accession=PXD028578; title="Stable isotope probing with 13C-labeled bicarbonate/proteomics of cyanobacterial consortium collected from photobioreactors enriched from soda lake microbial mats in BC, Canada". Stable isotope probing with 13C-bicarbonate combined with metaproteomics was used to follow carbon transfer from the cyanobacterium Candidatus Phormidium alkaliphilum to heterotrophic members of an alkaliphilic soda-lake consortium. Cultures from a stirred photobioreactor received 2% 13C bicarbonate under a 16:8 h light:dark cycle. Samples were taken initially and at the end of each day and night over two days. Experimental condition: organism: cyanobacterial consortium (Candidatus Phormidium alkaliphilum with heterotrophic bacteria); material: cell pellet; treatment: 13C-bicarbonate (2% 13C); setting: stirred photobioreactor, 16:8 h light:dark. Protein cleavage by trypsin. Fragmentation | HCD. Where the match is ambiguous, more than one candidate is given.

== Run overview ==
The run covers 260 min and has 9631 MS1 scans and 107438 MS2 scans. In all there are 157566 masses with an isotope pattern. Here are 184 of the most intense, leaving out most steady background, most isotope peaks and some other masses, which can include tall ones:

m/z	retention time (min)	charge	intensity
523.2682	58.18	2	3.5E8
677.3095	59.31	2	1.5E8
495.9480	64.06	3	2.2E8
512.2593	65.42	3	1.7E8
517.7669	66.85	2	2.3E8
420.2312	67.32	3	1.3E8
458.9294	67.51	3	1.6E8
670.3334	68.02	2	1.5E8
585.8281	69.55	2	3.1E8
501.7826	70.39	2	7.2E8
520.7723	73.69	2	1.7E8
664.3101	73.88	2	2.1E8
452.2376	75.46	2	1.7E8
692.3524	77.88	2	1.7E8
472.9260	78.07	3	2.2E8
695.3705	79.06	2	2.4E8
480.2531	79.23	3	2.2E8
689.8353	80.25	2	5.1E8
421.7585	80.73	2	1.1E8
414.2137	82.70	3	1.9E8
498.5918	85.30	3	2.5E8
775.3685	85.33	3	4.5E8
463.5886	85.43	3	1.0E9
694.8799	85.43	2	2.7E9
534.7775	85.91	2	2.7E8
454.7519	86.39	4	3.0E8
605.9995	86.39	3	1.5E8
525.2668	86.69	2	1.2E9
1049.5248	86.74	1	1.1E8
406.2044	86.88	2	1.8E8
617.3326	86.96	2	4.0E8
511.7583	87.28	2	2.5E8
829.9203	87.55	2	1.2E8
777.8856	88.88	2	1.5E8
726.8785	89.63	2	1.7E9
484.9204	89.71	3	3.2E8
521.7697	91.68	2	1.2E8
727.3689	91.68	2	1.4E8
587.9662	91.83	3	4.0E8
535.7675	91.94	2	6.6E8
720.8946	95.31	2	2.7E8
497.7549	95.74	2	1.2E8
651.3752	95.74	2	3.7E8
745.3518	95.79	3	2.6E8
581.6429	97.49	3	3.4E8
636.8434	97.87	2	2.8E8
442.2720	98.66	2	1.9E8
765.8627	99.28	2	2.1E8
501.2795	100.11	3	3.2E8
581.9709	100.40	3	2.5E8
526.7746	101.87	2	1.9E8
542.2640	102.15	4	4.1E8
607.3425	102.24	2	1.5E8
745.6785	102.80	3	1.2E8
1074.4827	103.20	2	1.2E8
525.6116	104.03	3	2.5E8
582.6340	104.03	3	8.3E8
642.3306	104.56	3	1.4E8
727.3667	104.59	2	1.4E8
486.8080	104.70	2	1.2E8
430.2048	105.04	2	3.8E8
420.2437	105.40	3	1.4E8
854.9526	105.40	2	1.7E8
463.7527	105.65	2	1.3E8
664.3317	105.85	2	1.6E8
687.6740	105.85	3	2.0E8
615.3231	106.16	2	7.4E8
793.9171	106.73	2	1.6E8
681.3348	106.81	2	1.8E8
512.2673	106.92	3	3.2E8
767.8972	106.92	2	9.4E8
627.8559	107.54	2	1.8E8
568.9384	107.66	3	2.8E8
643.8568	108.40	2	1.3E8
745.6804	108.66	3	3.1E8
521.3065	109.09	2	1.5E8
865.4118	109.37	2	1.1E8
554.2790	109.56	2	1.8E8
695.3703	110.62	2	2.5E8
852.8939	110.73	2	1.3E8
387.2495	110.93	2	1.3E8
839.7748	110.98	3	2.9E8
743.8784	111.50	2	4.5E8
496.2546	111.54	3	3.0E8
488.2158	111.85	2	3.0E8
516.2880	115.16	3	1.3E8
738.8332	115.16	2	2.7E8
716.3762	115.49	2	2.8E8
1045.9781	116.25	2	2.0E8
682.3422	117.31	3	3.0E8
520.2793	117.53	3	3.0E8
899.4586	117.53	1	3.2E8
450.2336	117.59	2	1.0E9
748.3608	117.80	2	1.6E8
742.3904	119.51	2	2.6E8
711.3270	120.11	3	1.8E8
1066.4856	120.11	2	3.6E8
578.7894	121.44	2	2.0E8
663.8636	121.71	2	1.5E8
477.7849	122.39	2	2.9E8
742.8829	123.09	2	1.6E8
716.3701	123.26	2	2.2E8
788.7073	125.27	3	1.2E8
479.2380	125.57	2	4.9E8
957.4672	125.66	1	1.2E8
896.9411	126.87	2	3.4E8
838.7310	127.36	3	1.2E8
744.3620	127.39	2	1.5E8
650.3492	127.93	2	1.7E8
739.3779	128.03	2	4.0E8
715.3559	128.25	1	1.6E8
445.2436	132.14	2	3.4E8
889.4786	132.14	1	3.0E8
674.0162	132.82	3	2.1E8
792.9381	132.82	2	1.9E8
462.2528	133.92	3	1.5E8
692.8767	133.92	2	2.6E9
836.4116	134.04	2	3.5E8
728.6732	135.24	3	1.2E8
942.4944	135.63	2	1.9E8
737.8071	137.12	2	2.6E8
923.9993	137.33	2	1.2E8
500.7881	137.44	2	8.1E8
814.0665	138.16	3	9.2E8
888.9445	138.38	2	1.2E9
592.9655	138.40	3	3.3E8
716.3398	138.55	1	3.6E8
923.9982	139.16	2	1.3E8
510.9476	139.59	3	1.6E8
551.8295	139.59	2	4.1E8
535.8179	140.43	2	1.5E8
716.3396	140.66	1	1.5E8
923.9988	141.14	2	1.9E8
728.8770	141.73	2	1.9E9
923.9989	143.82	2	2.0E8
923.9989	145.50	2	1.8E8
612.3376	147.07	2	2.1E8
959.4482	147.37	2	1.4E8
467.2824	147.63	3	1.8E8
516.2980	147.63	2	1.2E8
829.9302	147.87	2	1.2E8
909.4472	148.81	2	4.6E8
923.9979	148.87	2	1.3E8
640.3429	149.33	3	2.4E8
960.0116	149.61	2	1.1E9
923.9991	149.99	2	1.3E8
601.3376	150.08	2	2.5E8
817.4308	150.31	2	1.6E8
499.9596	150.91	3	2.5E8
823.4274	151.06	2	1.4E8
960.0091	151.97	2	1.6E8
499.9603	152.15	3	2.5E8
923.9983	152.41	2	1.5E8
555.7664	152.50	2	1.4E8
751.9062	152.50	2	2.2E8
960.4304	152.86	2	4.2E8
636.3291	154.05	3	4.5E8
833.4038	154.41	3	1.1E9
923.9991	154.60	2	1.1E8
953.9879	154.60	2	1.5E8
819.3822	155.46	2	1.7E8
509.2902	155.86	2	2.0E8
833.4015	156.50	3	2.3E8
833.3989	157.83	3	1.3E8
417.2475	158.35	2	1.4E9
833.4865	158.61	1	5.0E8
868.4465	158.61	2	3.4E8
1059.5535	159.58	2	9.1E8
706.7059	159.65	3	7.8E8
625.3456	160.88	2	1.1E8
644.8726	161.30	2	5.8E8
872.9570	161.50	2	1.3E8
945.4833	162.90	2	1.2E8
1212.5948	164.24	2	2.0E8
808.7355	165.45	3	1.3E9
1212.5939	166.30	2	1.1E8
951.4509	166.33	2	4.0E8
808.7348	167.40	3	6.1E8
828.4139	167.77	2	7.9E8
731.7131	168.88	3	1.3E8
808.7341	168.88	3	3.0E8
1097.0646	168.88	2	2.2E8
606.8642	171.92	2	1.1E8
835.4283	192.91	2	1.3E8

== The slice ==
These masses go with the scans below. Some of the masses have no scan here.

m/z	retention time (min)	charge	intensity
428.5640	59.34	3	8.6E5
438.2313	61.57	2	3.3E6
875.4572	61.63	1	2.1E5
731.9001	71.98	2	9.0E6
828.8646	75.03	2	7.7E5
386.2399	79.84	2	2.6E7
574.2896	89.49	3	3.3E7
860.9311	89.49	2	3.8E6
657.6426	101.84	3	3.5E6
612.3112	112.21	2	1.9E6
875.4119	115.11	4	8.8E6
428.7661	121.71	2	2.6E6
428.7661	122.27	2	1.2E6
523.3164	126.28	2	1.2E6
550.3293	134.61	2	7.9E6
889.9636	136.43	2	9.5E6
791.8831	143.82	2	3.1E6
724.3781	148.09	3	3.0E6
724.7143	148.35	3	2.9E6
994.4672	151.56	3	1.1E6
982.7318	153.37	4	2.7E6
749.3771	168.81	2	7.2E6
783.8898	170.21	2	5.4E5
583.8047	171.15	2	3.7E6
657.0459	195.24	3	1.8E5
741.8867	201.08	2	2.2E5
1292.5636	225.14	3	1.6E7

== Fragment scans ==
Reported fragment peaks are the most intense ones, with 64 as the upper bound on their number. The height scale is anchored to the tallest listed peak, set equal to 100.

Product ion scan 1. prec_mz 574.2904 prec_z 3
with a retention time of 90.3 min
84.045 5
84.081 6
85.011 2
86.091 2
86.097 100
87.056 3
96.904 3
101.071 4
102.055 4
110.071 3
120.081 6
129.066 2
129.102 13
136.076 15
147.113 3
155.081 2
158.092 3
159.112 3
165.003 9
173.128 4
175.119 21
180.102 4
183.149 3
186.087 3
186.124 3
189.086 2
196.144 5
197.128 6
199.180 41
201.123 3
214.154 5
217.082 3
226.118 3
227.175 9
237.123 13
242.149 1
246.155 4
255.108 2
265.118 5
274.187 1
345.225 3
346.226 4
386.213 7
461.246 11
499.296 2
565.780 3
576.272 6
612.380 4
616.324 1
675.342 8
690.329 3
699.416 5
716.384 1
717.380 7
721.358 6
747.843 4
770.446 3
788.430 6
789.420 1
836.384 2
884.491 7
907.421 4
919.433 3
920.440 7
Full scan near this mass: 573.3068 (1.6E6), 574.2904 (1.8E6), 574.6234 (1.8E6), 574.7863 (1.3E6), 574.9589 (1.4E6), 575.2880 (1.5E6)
Shortlist:
  LLDTSC[Carbamidomethyl]DKIVDTANR | high, 99%
Peak assignments:
86.097: imm L/I
199.180: a2
175.119: y1
461.246: y4
227.175: b2
675.342: y6
84.081: imm K-NH3
576.272: y5
788.430: y7
747.843: y13 2+
186.087: int. AN
690.329: y12 2+
158.092: y1-NH3
217.082: int. DT
87.056: imm N
189.086: int. TS
Probable second peptide in the scan: TYNASLIPNR, 2+, precursor 574.81. Ions: b2 265.118, y3 386.213, y4 499.296, y5 612.380, y6 699.416, y7 770.446, y8 884.491

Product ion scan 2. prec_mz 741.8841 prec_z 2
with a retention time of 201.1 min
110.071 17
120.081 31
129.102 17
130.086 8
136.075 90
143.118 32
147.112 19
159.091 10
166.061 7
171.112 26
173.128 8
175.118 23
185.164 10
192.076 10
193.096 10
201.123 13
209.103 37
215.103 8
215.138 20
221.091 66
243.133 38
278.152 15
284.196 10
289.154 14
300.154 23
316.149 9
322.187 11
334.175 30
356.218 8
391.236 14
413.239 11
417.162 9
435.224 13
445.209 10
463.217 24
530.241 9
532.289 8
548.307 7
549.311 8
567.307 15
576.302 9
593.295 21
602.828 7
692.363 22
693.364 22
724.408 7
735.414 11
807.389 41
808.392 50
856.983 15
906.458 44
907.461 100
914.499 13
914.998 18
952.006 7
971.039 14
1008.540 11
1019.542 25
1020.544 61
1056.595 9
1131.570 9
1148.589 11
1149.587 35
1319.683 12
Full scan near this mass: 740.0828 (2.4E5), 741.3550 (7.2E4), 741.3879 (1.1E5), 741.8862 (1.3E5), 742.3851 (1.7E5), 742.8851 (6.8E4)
Shortlist:
  YGLELVDVSDLMK with an M+1 precursor | high, 99%
Peak assignments:
907.461: y8 M+1
136.075: imm Y
221.091: b2
1020.544: y9 M+1
808.392: y7 M+1
906.458: y8
807.389: y7
1149.587: y10 M+1
334.175: b3
1019.542: y9
463.217: b4
300.154: int. GLE
693.364: y6 M+1
692.363: y6
593.295: y5
147.112: y1
129.102: y1-H2O
278.152: y2
391.236: y3
435.224: a4
1148.589: y10
413.239: int. GLEL
445.209: b4-H2O
193.096: a2
316.149: int. SDL
417.162: int. DVSD
576.302: b5
130.086: y1-NH3
356.218: int. LEL
549.311: a5 M+1
548.307: a5

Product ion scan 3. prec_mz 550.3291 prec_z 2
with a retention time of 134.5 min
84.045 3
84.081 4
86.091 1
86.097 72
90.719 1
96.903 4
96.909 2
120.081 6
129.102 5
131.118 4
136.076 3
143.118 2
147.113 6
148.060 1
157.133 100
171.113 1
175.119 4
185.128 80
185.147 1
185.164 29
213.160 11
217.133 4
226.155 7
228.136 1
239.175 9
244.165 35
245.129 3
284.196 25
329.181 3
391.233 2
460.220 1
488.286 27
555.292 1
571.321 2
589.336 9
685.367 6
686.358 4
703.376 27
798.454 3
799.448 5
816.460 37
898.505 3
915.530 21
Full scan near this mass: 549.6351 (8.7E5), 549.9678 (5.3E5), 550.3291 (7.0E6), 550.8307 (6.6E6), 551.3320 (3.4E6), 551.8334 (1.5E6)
Shortlist:
  ALVLNTPFPK | high, 99%
Peak assignments:
157.133: a2
185.128: b2
86.097: imm L/I
816.460: y7
244.165: y2
185.164: int. LV-CO
488.286: y4
703.376: y6
284.196: b3
915.530: y8
213.160: int. LV
589.336: y5
226.155: y2-H2O
147.113: y1
120.081: imm F
685.367: y6-H2O
129.102: y1-H2O
217.133: int. PF-CO
84.081: imm K-NH3
329.181: int. LNT
798.454: y7-H2O
245.129: int. PF
898.505: y8-NH3
391.233: y3
571.321: y5-H2O
228.136: int. LN
460.220: int. NTPF

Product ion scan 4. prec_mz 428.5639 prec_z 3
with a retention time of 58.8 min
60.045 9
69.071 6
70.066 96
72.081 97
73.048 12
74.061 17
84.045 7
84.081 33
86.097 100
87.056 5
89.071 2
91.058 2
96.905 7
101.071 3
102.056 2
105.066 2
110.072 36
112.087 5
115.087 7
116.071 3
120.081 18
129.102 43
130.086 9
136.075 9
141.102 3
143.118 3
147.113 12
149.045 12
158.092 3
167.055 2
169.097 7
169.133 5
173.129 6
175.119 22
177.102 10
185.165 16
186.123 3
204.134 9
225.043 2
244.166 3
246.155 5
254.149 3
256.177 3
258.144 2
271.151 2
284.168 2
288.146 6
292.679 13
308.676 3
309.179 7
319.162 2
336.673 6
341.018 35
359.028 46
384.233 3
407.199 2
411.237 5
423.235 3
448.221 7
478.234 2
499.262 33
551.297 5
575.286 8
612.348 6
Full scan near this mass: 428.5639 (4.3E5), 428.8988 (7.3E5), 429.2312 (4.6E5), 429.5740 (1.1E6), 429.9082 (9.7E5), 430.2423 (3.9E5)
Shortlist:
  VRQDIPPAMEK | high, 99%
Peak assignments:
86.097: imm L/I
72.081: imm V
70.066: imm P
129.102: y1-H2O
499.262: b4
84.081: imm K-NH3
120.081: b2-NH3 2+
74.061: y1 2+
147.113: y1
130.086: y1-NH3
575.286: y5
84.045: imm E-H2O
169.097: int. PA
288.146: y5 2+
612.348: b5
336.673: y6 2+
112.087: imm R-NH3
141.102: int. PA-CO
101.071: imm Q
384.233: b3
256.177: b2
102.056: imm E
407.199: y3
478.234: y4
258.144: y2-H2O

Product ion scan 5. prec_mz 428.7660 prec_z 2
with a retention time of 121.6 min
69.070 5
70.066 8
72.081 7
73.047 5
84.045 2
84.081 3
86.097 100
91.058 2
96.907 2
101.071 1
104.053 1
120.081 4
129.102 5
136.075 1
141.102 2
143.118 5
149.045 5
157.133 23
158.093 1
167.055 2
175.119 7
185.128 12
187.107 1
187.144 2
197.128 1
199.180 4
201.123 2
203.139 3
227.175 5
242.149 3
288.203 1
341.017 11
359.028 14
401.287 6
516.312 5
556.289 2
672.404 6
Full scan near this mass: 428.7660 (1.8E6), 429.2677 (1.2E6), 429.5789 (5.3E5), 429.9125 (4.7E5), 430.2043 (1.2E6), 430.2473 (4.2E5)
Shortlist:
  IAGVDLLR | high, 99%
Peak assignments:
86.097: imm L/I
157.133: a2
185.128: b2
175.119: y1
72.081: imm V
401.287: y3
672.404: y6
516.312: y4
227.175: int. LL
199.180: int. LL-CO
242.149: b3
158.093: y1-NH3
288.203: y2

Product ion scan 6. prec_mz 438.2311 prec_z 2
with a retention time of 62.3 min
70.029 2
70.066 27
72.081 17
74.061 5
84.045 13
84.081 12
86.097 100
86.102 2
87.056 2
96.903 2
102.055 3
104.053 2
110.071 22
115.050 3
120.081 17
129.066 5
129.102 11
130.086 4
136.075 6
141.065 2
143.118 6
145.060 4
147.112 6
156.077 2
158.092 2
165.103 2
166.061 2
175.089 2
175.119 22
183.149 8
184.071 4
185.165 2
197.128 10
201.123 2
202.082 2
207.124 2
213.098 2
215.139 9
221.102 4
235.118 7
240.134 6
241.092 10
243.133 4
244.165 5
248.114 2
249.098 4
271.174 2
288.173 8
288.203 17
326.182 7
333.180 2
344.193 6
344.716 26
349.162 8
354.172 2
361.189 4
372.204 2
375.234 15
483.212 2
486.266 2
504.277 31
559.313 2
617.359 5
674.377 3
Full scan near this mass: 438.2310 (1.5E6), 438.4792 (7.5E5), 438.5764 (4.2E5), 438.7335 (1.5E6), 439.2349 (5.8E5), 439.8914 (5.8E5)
Shortlist:
  GGSGIESLR | high, 99%
Peak assignments:
86.097: imm L/I
504.277: y4
175.119: y1
288.203: y2
375.234: y3
84.045: imm E-H2O
241.092: b4-H2O
215.139: int. IE-CO
617.359: y5
243.133: int. IE
145.060: int. GS
184.071: b3-H2O
115.050: b2
674.377: y6
102.055: imm E
87.056: a2
486.266: y4-H2O
201.123: int. SL
372.204: y7-H2O 2+
158.092: y1-NH3
271.174: y2-NH3
202.082: b3

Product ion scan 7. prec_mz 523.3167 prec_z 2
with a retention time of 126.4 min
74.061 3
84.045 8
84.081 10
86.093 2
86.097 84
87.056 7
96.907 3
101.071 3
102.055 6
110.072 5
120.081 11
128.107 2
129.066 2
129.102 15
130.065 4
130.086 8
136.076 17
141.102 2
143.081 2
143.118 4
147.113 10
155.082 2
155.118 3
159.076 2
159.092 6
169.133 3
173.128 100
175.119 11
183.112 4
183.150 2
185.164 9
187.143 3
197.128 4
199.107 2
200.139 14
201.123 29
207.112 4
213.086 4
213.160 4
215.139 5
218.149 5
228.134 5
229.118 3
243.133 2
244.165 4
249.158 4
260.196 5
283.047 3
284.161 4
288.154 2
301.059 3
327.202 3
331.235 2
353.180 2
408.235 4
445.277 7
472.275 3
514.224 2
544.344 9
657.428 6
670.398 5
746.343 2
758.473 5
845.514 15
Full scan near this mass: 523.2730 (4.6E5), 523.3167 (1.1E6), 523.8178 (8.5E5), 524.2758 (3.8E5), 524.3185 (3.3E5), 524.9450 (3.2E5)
Shortlist:
  SLSTLVNLAK | high, 99%
Peak assignments:
173.128: a2
86.097: imm L/I
201.123: b2
129.102: y1-H2O
845.514: y8
200.139: y2-H2O
84.081: imm K-NH3
147.113: y1
544.344: y5
185.164: int. LV-CO
130.086: y1-NH3
445.277: y4
87.056: imm N
657.428: y6
228.134: int. NL
218.149: y2
215.139: int. TL
758.473: y7
183.112: b2-H2O
197.128: int. TL-H2O
213.160: int. LV
187.143: int. TL-CO
327.202: int. LVN
74.061: imm T
331.235: y3
288.154: b3

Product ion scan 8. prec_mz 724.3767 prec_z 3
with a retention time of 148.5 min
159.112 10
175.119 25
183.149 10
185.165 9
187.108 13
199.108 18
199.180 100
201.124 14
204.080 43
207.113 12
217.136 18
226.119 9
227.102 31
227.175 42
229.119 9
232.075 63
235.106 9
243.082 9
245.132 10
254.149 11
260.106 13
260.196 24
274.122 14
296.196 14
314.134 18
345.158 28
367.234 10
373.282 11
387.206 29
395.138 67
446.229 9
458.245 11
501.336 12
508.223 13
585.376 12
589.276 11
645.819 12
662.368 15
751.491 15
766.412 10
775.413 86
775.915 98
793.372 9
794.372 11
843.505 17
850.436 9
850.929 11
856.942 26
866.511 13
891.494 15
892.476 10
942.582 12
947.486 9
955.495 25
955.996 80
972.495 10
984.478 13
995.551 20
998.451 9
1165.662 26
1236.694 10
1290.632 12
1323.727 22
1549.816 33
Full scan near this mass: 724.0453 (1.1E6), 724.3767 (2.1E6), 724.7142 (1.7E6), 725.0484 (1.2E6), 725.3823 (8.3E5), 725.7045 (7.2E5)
Shortlist:
  ILC[Carbamidomethyl]AYPESAGLEDHLQIIK with an M+1 precursor | fairly high, 95%
Peak assignments:
199.180: a2
775.915: y14 2+ M+1
775.413: y14 2+
395.138: int. C[Carbamidomethyl]AY
227.175: b2
1549.816: y14
387.206: b3
345.158: int. LC[Carbamidomethyl]A
1165.662: y10
856.942: y15 2+
260.196: y2
1323.727: y12
995.551: y8
314.134: int. PES
662.368: y12 2+
751.491: y6
508.223: int. LC[Carbamidomethyl]AY
866.511: y7
501.336: y4
373.282: y3
458.245: b4
972.495: y17 2+
766.412: y14-H2O 2+
1236.694: y11
892.476: y16 2+

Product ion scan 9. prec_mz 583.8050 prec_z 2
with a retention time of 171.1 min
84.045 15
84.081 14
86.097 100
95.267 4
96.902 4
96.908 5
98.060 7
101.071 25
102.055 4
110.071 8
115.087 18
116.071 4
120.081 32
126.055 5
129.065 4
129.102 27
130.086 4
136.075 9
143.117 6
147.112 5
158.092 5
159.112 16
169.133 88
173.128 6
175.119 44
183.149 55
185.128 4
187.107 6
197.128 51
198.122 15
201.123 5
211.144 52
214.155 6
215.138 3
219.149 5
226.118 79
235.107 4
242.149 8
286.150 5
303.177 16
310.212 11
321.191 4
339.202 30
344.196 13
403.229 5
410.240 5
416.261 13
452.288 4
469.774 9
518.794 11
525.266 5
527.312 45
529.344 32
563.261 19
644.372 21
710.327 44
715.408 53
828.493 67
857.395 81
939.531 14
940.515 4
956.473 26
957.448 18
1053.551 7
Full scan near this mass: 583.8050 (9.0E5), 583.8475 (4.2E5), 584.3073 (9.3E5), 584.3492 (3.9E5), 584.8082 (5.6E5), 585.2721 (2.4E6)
Shortlist:
  LPVFFC[Carbamidomethyl]LDR | high, 99%
Peak assignments:
86.097: imm L/I
857.395: y6
183.149: a2
211.144: b2
175.119: y1
710.327: y5
120.081: imm F
956.473: y7
563.261: y4
344.196: int. PVF
310.212: b3
403.229: y3
158.092: y1-NH3

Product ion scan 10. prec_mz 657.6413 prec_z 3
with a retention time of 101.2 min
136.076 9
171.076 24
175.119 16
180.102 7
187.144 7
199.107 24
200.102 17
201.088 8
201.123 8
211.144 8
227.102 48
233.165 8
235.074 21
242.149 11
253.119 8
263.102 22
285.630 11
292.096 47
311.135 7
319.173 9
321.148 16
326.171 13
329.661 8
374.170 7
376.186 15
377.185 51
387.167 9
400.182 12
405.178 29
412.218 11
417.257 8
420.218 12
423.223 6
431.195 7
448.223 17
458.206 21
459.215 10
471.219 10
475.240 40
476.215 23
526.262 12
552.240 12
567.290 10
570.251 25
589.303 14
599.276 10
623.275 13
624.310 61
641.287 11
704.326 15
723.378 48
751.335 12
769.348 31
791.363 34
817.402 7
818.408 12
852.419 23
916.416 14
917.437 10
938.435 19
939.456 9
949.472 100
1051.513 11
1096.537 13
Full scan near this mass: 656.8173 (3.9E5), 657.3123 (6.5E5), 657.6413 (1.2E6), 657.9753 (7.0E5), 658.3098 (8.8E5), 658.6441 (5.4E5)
Shortlist: unknown

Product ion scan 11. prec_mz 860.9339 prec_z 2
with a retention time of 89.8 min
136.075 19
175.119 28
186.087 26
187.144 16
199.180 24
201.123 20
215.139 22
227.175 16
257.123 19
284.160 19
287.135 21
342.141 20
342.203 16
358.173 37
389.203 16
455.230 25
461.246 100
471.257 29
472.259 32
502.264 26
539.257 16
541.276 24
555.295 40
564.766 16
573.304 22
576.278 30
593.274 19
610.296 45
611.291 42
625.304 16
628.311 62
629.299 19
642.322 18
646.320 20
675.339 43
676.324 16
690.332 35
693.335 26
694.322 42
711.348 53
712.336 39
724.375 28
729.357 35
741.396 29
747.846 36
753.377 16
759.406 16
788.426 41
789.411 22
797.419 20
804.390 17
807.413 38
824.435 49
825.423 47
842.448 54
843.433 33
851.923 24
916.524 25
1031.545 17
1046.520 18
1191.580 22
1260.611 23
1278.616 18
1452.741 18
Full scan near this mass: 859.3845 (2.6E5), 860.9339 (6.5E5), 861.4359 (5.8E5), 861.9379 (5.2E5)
Same neutral mass as scan 1, in a different charge state and at about the same time. Shared peaks include scan 1's b2, y1, y4, y5, y6, y7, y12 2+ and y13 2+.
Shortlist:
  LLDTSC[Carbamidomethyl]DKIVDTANR | high, 99%
Peak assignments:
461.246: y4
675.339: y6
788.426: y7
747.846: y13 2+
690.332: y12 2+
576.278: y5
175.119: y1
916.524: y8
851.923: parent-H2O 2+
199.180: a2
1260.611: b11
1191.580: y10
573.304: b10 2+
287.135: int. TAN
1046.520: b9
1278.616: y11
804.390: y14 2+
1031.545: y9
342.203: b3
227.175: b2

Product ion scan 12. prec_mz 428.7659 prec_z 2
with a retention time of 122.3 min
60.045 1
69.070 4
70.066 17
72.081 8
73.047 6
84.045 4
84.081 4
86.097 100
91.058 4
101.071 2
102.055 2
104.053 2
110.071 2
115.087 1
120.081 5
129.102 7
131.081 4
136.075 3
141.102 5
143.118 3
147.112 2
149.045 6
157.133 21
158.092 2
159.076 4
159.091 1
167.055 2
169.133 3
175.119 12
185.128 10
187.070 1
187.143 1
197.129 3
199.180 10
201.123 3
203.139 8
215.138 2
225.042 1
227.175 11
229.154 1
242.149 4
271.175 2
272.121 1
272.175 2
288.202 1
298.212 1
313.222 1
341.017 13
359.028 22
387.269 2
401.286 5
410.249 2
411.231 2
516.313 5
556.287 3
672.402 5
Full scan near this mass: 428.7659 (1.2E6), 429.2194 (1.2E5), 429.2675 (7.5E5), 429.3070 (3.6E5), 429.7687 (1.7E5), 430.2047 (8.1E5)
The same precursor as scan 5. The peaks in common include that scan's b2, b3, y1, y2, y3, y4 and y6.
Shortlist:
  IAGVDLLR | high, 99%
Peak assignments:
86.097: imm L/I
157.133: a2
175.119: y1
227.175: int. LL
199.180: int. LL-CO
185.128: b2
72.081: imm V
401.286: y3
672.402: y6
516.313: y4
242.149: b3
271.175: y2-NH3
158.092: y1-NH3
288.202: y2
272.121: int. GVD

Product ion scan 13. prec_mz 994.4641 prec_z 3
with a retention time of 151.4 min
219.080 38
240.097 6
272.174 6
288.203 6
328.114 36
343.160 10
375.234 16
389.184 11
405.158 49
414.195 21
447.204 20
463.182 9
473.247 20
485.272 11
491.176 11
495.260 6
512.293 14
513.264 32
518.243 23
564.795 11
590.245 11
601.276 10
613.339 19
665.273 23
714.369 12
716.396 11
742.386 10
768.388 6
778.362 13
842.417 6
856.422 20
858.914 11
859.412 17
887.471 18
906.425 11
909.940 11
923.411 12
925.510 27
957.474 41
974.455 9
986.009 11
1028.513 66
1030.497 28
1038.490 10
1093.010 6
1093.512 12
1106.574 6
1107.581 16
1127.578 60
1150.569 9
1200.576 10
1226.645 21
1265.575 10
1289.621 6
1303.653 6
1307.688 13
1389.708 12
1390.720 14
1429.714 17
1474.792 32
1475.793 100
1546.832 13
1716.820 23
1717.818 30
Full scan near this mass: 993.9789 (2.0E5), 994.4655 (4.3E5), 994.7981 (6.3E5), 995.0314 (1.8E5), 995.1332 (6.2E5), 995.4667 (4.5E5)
Shortlist:
  AM[Oxidation]WLMLQQDEPDDYVVATNETHSIR with an M+3 precursor | high, 98%
Peak assignments:
1028.513: y9
1127.578: y10
405.158: b3
957.474: y8
219.080: b2
328.114: int. PDD
1717.818: y15 M+1
518.243: b4
1716.820: y15
1226.645: y11
856.422: y7
447.204: int. M[Oxidation]WL
613.339: y5
859.412: y15 2+ M+1
375.234: y3
512.293: y4
1390.720: y12 M+1
1389.708: y12
590.245: int. PDDYV
491.176: int. PDDY
858.914: y15 2+
742.386: y6
288.203: y2
495.260: y4-NH3

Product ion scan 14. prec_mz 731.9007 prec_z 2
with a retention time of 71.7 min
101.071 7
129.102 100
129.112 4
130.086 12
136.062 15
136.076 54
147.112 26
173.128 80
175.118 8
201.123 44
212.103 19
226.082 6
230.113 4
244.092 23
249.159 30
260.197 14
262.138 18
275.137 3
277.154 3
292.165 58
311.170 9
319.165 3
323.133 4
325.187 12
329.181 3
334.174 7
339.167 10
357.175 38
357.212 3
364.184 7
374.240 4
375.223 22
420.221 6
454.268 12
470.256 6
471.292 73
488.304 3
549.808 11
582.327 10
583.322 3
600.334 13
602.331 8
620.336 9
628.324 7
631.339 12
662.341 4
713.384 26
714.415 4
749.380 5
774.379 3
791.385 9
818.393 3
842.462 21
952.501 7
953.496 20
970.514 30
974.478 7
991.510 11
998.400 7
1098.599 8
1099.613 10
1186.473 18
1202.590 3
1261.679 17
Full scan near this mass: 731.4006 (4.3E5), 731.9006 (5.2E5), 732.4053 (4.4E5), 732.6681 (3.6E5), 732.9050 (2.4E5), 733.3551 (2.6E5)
Shortlist:
  TVYKQEIEPNLK with an M+1 precursor | high, 99%
Peak assignments:
129.102: y1-H2O
173.128: a2
471.292: y4
292.165: int. YK
136.076: imm Y
201.123: b2
970.514: y8
147.112: y1
842.462: y7
953.496: y8-NH3
212.103: int. PN
1261.679: y10
260.197: y2
600.334: y5
631.339: y10 2+
325.187: int. PNL
130.086: y1-NH3
454.268: y4-NH3
549.808: y9 2+
991.510: b8
582.327: y5-H2O
620.336: b5
1098.599: y9
602.331: b5-H2O
364.184: b3
952.501: y8-H2O
101.071: imm Q
974.478: b8-NH3
420.221: int. YKQ
749.380: b6
374.240: y3
1202.590: b10
357.212: y6 2+

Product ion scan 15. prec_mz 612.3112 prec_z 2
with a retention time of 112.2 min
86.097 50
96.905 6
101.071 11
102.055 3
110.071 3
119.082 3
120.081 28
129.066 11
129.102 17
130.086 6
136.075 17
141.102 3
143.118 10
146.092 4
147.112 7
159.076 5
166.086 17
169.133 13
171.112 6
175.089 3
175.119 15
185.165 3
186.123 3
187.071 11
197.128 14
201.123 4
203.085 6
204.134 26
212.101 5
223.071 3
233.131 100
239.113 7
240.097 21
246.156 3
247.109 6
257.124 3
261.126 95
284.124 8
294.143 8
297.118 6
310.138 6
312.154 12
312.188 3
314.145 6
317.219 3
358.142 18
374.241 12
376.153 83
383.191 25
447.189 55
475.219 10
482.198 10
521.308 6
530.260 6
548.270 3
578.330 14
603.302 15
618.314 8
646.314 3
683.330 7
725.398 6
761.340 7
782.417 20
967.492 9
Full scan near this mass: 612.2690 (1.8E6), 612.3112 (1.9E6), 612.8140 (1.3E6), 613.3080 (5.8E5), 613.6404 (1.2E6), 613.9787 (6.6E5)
Shortlist:
  QQGQGFGFGLGK | high, 99%
Peak assignments:
86.097: imm L/I
120.081: imm F
204.134: y2
240.097: b2-NH3
782.417: y8
129.102: y1-H2O
603.302: parent-H2O 2+
578.330: y6
374.241: y4
101.071: a1
482.198: b5-NH3
967.492: y10
239.113: b2-H2O
147.112: y1
521.308: y5
725.398: y7
130.086: y1-NH3
297.118: b3-NH3
314.145: b3
186.123: y2-H2O
257.124: b2
317.219: y3

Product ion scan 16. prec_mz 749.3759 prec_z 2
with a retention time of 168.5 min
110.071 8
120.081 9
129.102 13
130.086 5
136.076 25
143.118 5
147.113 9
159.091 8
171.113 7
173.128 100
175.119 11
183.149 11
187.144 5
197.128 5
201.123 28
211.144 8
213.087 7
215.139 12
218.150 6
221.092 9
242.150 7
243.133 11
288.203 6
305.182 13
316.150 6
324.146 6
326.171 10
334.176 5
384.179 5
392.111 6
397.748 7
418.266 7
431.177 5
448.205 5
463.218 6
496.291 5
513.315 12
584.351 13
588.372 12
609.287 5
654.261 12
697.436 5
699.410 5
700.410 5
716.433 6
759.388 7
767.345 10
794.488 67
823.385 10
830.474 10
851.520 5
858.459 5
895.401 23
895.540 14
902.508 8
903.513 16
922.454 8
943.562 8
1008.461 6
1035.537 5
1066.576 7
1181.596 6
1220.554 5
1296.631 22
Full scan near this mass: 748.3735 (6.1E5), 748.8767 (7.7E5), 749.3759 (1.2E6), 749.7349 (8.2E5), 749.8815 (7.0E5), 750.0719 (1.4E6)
Shortlist:
  YGLELVDVSDLM[Oxidation]K | fairly high, 90%
Peak assignments:
136.076: imm Y
129.102: y1-H2O
823.385: y7
221.092: b2
147.113: y1
922.454: y8
759.388: y7-CH4SO
463.218: b4
334.176: b3
858.459: y8-CH4SO
609.287: y5
1035.537: y9
130.086: y1-NH3
Probable second peptide in the scan: TVDDYWQGLLSAK, 2+, precursor 748.37. Ions: b2 201.123, y2 218.150, y3 305.182, b3 316.150, y4 418.266, b4 431.177, y6 588.372, y7 716.433, y8 902.508

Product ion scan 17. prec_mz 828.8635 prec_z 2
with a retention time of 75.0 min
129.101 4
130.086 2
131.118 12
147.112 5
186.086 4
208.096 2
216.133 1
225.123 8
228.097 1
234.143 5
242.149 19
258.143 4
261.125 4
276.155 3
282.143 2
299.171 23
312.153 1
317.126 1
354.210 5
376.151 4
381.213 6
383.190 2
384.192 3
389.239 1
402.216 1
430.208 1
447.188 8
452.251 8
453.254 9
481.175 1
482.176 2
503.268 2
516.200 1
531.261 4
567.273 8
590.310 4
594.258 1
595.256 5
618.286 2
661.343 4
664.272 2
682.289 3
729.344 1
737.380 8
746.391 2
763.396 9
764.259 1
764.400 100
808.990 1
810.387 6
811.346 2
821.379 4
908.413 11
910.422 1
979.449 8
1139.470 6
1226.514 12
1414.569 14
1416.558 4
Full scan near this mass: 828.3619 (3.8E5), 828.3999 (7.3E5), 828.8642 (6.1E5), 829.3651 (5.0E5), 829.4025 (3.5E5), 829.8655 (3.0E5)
Shortlist:
  LQGM[Oxidation]SC[Carbamidomethyl]AAC[Carbamidomethyl]ANSIEK with an M+1 precursor | high, 99%
Peak assignments:
299.171: b3
242.149: b2
1414.569: y13
225.123: b2-NH3
147.112: y1
590.310: y5
821.379: y7
258.143: y2-H2O
129.101: y1-H2O
661.343: y6
276.155: y2
130.086: y1-NH3
282.143: b3-NH3
389.239: y3

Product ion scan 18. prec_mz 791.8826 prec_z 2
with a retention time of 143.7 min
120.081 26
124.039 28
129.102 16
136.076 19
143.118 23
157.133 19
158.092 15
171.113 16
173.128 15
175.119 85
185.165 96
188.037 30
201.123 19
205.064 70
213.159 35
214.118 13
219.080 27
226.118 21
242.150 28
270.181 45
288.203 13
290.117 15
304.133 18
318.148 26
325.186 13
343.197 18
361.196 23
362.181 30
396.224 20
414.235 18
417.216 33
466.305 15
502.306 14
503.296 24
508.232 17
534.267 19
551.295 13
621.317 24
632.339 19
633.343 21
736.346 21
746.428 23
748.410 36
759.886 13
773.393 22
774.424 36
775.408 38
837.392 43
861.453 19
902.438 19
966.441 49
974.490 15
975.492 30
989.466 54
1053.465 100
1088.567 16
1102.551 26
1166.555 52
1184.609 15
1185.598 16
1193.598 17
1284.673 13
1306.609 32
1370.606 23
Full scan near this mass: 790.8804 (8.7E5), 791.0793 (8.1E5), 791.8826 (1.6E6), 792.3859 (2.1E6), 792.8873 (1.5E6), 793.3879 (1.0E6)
Shortlist:
  LVGM[Oxidation]LSETDLM[Oxidation]WR | high, 99%
Peak assignments:
1053.465: y8
185.165: a2
175.119: y1
989.466: y8-CH4SO
1166.555: y9
966.441: y7
270.181: b3
837.392: y6
213.159: b2
417.216: b4
1306.609: y11-CH4SO
1102.551: y9-CH4SO
318.148: int. GM[Oxidation]L
621.317: y4
361.196: y2
1370.606: y11
773.393: y6-CH4SO
736.346: y5
902.438: y7-CH4SO
304.133: int. VGM[Oxidation]
508.232: y3
466.305: b5-CH4SO
158.092: y1-NH3
759.886: parent-CH4SO 2+

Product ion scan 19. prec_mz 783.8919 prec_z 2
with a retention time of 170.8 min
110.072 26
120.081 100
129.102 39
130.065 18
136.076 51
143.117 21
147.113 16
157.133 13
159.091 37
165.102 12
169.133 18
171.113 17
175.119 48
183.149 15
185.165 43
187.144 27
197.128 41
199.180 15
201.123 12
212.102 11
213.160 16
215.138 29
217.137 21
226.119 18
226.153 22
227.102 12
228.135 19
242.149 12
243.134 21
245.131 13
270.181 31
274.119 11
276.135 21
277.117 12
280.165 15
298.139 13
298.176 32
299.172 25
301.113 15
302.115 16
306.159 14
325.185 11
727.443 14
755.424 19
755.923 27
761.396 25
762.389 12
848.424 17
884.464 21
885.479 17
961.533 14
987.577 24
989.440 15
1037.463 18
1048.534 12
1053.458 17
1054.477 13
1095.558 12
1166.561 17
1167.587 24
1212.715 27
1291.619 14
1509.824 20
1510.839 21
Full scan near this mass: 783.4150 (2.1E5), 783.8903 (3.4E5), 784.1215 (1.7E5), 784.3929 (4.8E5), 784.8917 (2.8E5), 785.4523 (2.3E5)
Compared with scan 18, the neutral mass is about 15.98 Da lighter. Recurring here: that scan's b2, b3, y1, y8 and y9.
Shortlist:
  LVGMLSETDLM[Oxidation]WR | fairly high, 85%
Peak assignments:
175.119: y1
185.165: a2
159.091: imm W
270.181: b3
1053.458: y8
1166.561: y9
213.160: b2

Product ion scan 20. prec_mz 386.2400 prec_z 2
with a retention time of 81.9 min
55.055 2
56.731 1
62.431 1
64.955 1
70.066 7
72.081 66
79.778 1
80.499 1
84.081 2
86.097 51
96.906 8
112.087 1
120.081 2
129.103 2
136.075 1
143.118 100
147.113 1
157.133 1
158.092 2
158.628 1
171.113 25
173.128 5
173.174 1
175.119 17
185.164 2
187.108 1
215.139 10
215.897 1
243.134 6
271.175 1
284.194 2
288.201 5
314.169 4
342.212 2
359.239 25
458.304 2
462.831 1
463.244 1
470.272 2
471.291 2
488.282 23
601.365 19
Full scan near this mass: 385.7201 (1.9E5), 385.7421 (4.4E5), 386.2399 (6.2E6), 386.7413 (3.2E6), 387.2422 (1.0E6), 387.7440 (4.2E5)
Shortlist:
  GILEAIR | fairly high, 90%
  GLLEAIR | very low, 10%
Peak assignments for the leading candidate:
143.118: a2
86.097: imm L/I
171.113: b2
359.239: y3
488.282: y4
601.365: y5
175.119: y1
215.139: int. LE-CO
243.134: int. LE
288.201: y2
314.169: int. LEA
470.272: y4-H2O
158.092: y1-NH3
342.212: y3-NH3
284.194: b3
112.087: imm R-NH3
271.175: y2-NH3

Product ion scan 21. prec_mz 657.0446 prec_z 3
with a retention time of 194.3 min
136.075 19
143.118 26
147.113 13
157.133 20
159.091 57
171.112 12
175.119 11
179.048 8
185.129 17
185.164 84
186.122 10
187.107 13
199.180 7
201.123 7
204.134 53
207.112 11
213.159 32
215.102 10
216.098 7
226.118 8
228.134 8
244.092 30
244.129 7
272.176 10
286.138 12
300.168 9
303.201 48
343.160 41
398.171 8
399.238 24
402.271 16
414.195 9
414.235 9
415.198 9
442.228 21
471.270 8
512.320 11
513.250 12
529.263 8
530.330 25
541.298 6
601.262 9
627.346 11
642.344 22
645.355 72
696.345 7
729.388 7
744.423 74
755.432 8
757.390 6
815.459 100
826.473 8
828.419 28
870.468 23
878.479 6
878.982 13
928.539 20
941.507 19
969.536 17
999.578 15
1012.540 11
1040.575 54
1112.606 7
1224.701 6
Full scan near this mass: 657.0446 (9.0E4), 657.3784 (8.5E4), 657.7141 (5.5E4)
Shortlist:
  VLWLDKDVAIAVDQVVGK with an M+1 precursor | fairly high, 90%
Peak assignments:
815.459: y8
185.164: a2
744.423: y7
645.355: y6
159.091: imm W
1040.575: b9
204.134: y2
303.201: y3
343.160: int. VDQ
213.159: b2
244.092: int. DQ
143.118: int. VA-CO
530.330: y5
399.238: b3
870.468: b7
442.228: int. VDQV
928.539: y9
157.133: int. AI-CO
185.129: int. AI
969.536: b8
402.271: y4
999.578: y10
187.107: y2-NH3
147.113: y1
878.982: y16 2+ M+1
171.112: int. VA
286.138: int. DVA
627.346: b5
512.320: b4
186.122: y2-H2O
272.176: int. LW-CO
215.102: int. DV
415.198: int. WLD
414.195: int. AVDQ
414.235: int. KDVA
300.168: int. LW
755.432: b6
228.134: int. QV
216.098: int. DQ-CO
244.129: int. DK
1224.701: b11
878.479: y16 2+

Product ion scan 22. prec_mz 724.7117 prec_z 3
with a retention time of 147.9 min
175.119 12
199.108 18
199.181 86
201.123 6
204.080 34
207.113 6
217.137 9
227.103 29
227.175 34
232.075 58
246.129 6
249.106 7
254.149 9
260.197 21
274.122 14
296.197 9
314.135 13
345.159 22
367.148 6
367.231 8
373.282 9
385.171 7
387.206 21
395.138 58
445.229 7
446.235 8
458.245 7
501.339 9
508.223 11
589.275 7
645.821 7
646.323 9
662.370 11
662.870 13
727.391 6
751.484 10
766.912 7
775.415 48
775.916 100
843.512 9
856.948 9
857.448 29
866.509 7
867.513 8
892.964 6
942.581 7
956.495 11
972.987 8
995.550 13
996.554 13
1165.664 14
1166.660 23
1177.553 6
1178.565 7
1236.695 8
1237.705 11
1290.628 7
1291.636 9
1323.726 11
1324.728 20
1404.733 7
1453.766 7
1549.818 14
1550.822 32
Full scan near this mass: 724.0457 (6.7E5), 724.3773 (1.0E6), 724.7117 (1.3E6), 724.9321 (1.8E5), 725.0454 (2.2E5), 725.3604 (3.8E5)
Shortlist:
  ILC[Carbamidomethyl]AYPESAGLEDHLQIIK with an M+2 precursor | fairly high, 95%
Peak assignments:
775.916: y14 2+ M+1
199.181: a2
395.138: int. C[Carbamidomethyl]AY
775.415: y14 2+
227.175: b2
1550.822: y14 M+1
857.448: y15 2+ M+1
1166.660: y10 M+1
345.159: int. LC[Carbamidomethyl]A
387.206: b3
260.197: y2
1324.728: y12 M+1
1549.818: y14
1165.664: y10
662.870: y12 2+ M+1
314.135: int. PES
996.554: y8 M+1
995.550: y8
508.223: int. LC[Carbamidomethyl]AY
662.370: y12 2+
1323.726: y12
1237.705: y11 M+1
751.484: y6
856.948: y15 2+
373.282: y3
501.339: y4
867.513: y7 M+1
1236.695: y11
458.245: b4
866.509: y7
385.171: int. PESA

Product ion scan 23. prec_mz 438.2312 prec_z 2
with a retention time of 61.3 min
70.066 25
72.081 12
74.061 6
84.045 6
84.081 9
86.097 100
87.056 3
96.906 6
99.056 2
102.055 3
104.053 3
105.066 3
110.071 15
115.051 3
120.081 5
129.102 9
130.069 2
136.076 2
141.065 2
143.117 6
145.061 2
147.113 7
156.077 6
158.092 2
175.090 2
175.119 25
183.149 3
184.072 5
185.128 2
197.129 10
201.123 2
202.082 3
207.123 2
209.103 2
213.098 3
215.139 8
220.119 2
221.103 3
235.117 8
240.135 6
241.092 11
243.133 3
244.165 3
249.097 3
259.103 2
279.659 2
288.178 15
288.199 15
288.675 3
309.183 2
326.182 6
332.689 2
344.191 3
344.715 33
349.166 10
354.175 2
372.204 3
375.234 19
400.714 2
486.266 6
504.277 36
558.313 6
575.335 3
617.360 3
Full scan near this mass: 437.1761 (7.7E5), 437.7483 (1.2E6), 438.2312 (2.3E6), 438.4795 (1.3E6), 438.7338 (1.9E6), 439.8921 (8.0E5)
Same precursor as scan 6. The peaks in common include that scan's b2, b3, y1, y2, y3, y4 and y5.
Shortlist:
  GGSGIESLR | high, 99%
Peak assignments:
86.097: imm L/I
504.277: y4
175.119: y1
375.234: y3
288.199: y2
241.092: b4-H2O
215.139: int. IE-CO
486.266: y4-H2O
84.045: imm E-H2O
184.072: b3-H2O
87.056: a2
243.133: int. IE
102.055: imm E
372.204: y7-H2O 2+
202.082: b3
115.051: b2
617.360: y5
309.183: y5 2+
145.061: int. GS
259.103: b4
400.714: y8-H2O 2+
354.175: b5-H2O
201.123: int. SL
158.092: y1-NH3

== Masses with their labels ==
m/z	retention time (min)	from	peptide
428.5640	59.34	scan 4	VRQDIPPAMEK
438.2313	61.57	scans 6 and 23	GGSGIESLR
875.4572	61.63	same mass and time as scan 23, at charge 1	GGSGIESLR
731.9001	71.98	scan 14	TVYKQEIEPNLK with an M+1 precursor
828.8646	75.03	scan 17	LQGM[Oxidation]SC[Carbamidomethyl]AAC[Carbamidomethyl]ANSIEK with an M+1 precursor
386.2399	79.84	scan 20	GILEAIR
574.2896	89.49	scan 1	LLDTSC[Carbamidomethyl]DKIVDTANR
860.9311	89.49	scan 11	LLDTSC[Carbamidomethyl]DKIVDTANR
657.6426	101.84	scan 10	no label
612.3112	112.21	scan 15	QQGQGFGFGLGK
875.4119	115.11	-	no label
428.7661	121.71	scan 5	IAGVDLLR
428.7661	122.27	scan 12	IAGVDLLR
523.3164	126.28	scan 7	SLSTLVNLAK
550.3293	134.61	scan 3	ALVLNTPFPK
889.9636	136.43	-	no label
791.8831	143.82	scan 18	LVGM[Oxidation]LSETDLM[Oxidation]WR
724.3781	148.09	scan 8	ILC[Carbamidomethyl]AYPESAGLEDHLQIIK with an M+1 precursor
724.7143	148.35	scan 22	ILC[Carbamidomethyl]AYPESAGLEDHLQIIK with an M+2 precursor
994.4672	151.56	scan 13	AM[Oxidation]WLMLQQDEPDDYVVATNETHSIR with an M+3 precursor
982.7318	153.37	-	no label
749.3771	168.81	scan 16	YGLELVDVSDLM[Oxidation]K
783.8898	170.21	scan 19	LVGMLSETDLM[Oxidation]WR
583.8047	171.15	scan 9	LPVFFC[Carbamidomethyl]LDR
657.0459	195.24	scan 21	VLWLDKDVAIAVDQVVGK with an M+1 precursor
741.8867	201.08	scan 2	YGLELVDVSDLMK with an M+1 precursor
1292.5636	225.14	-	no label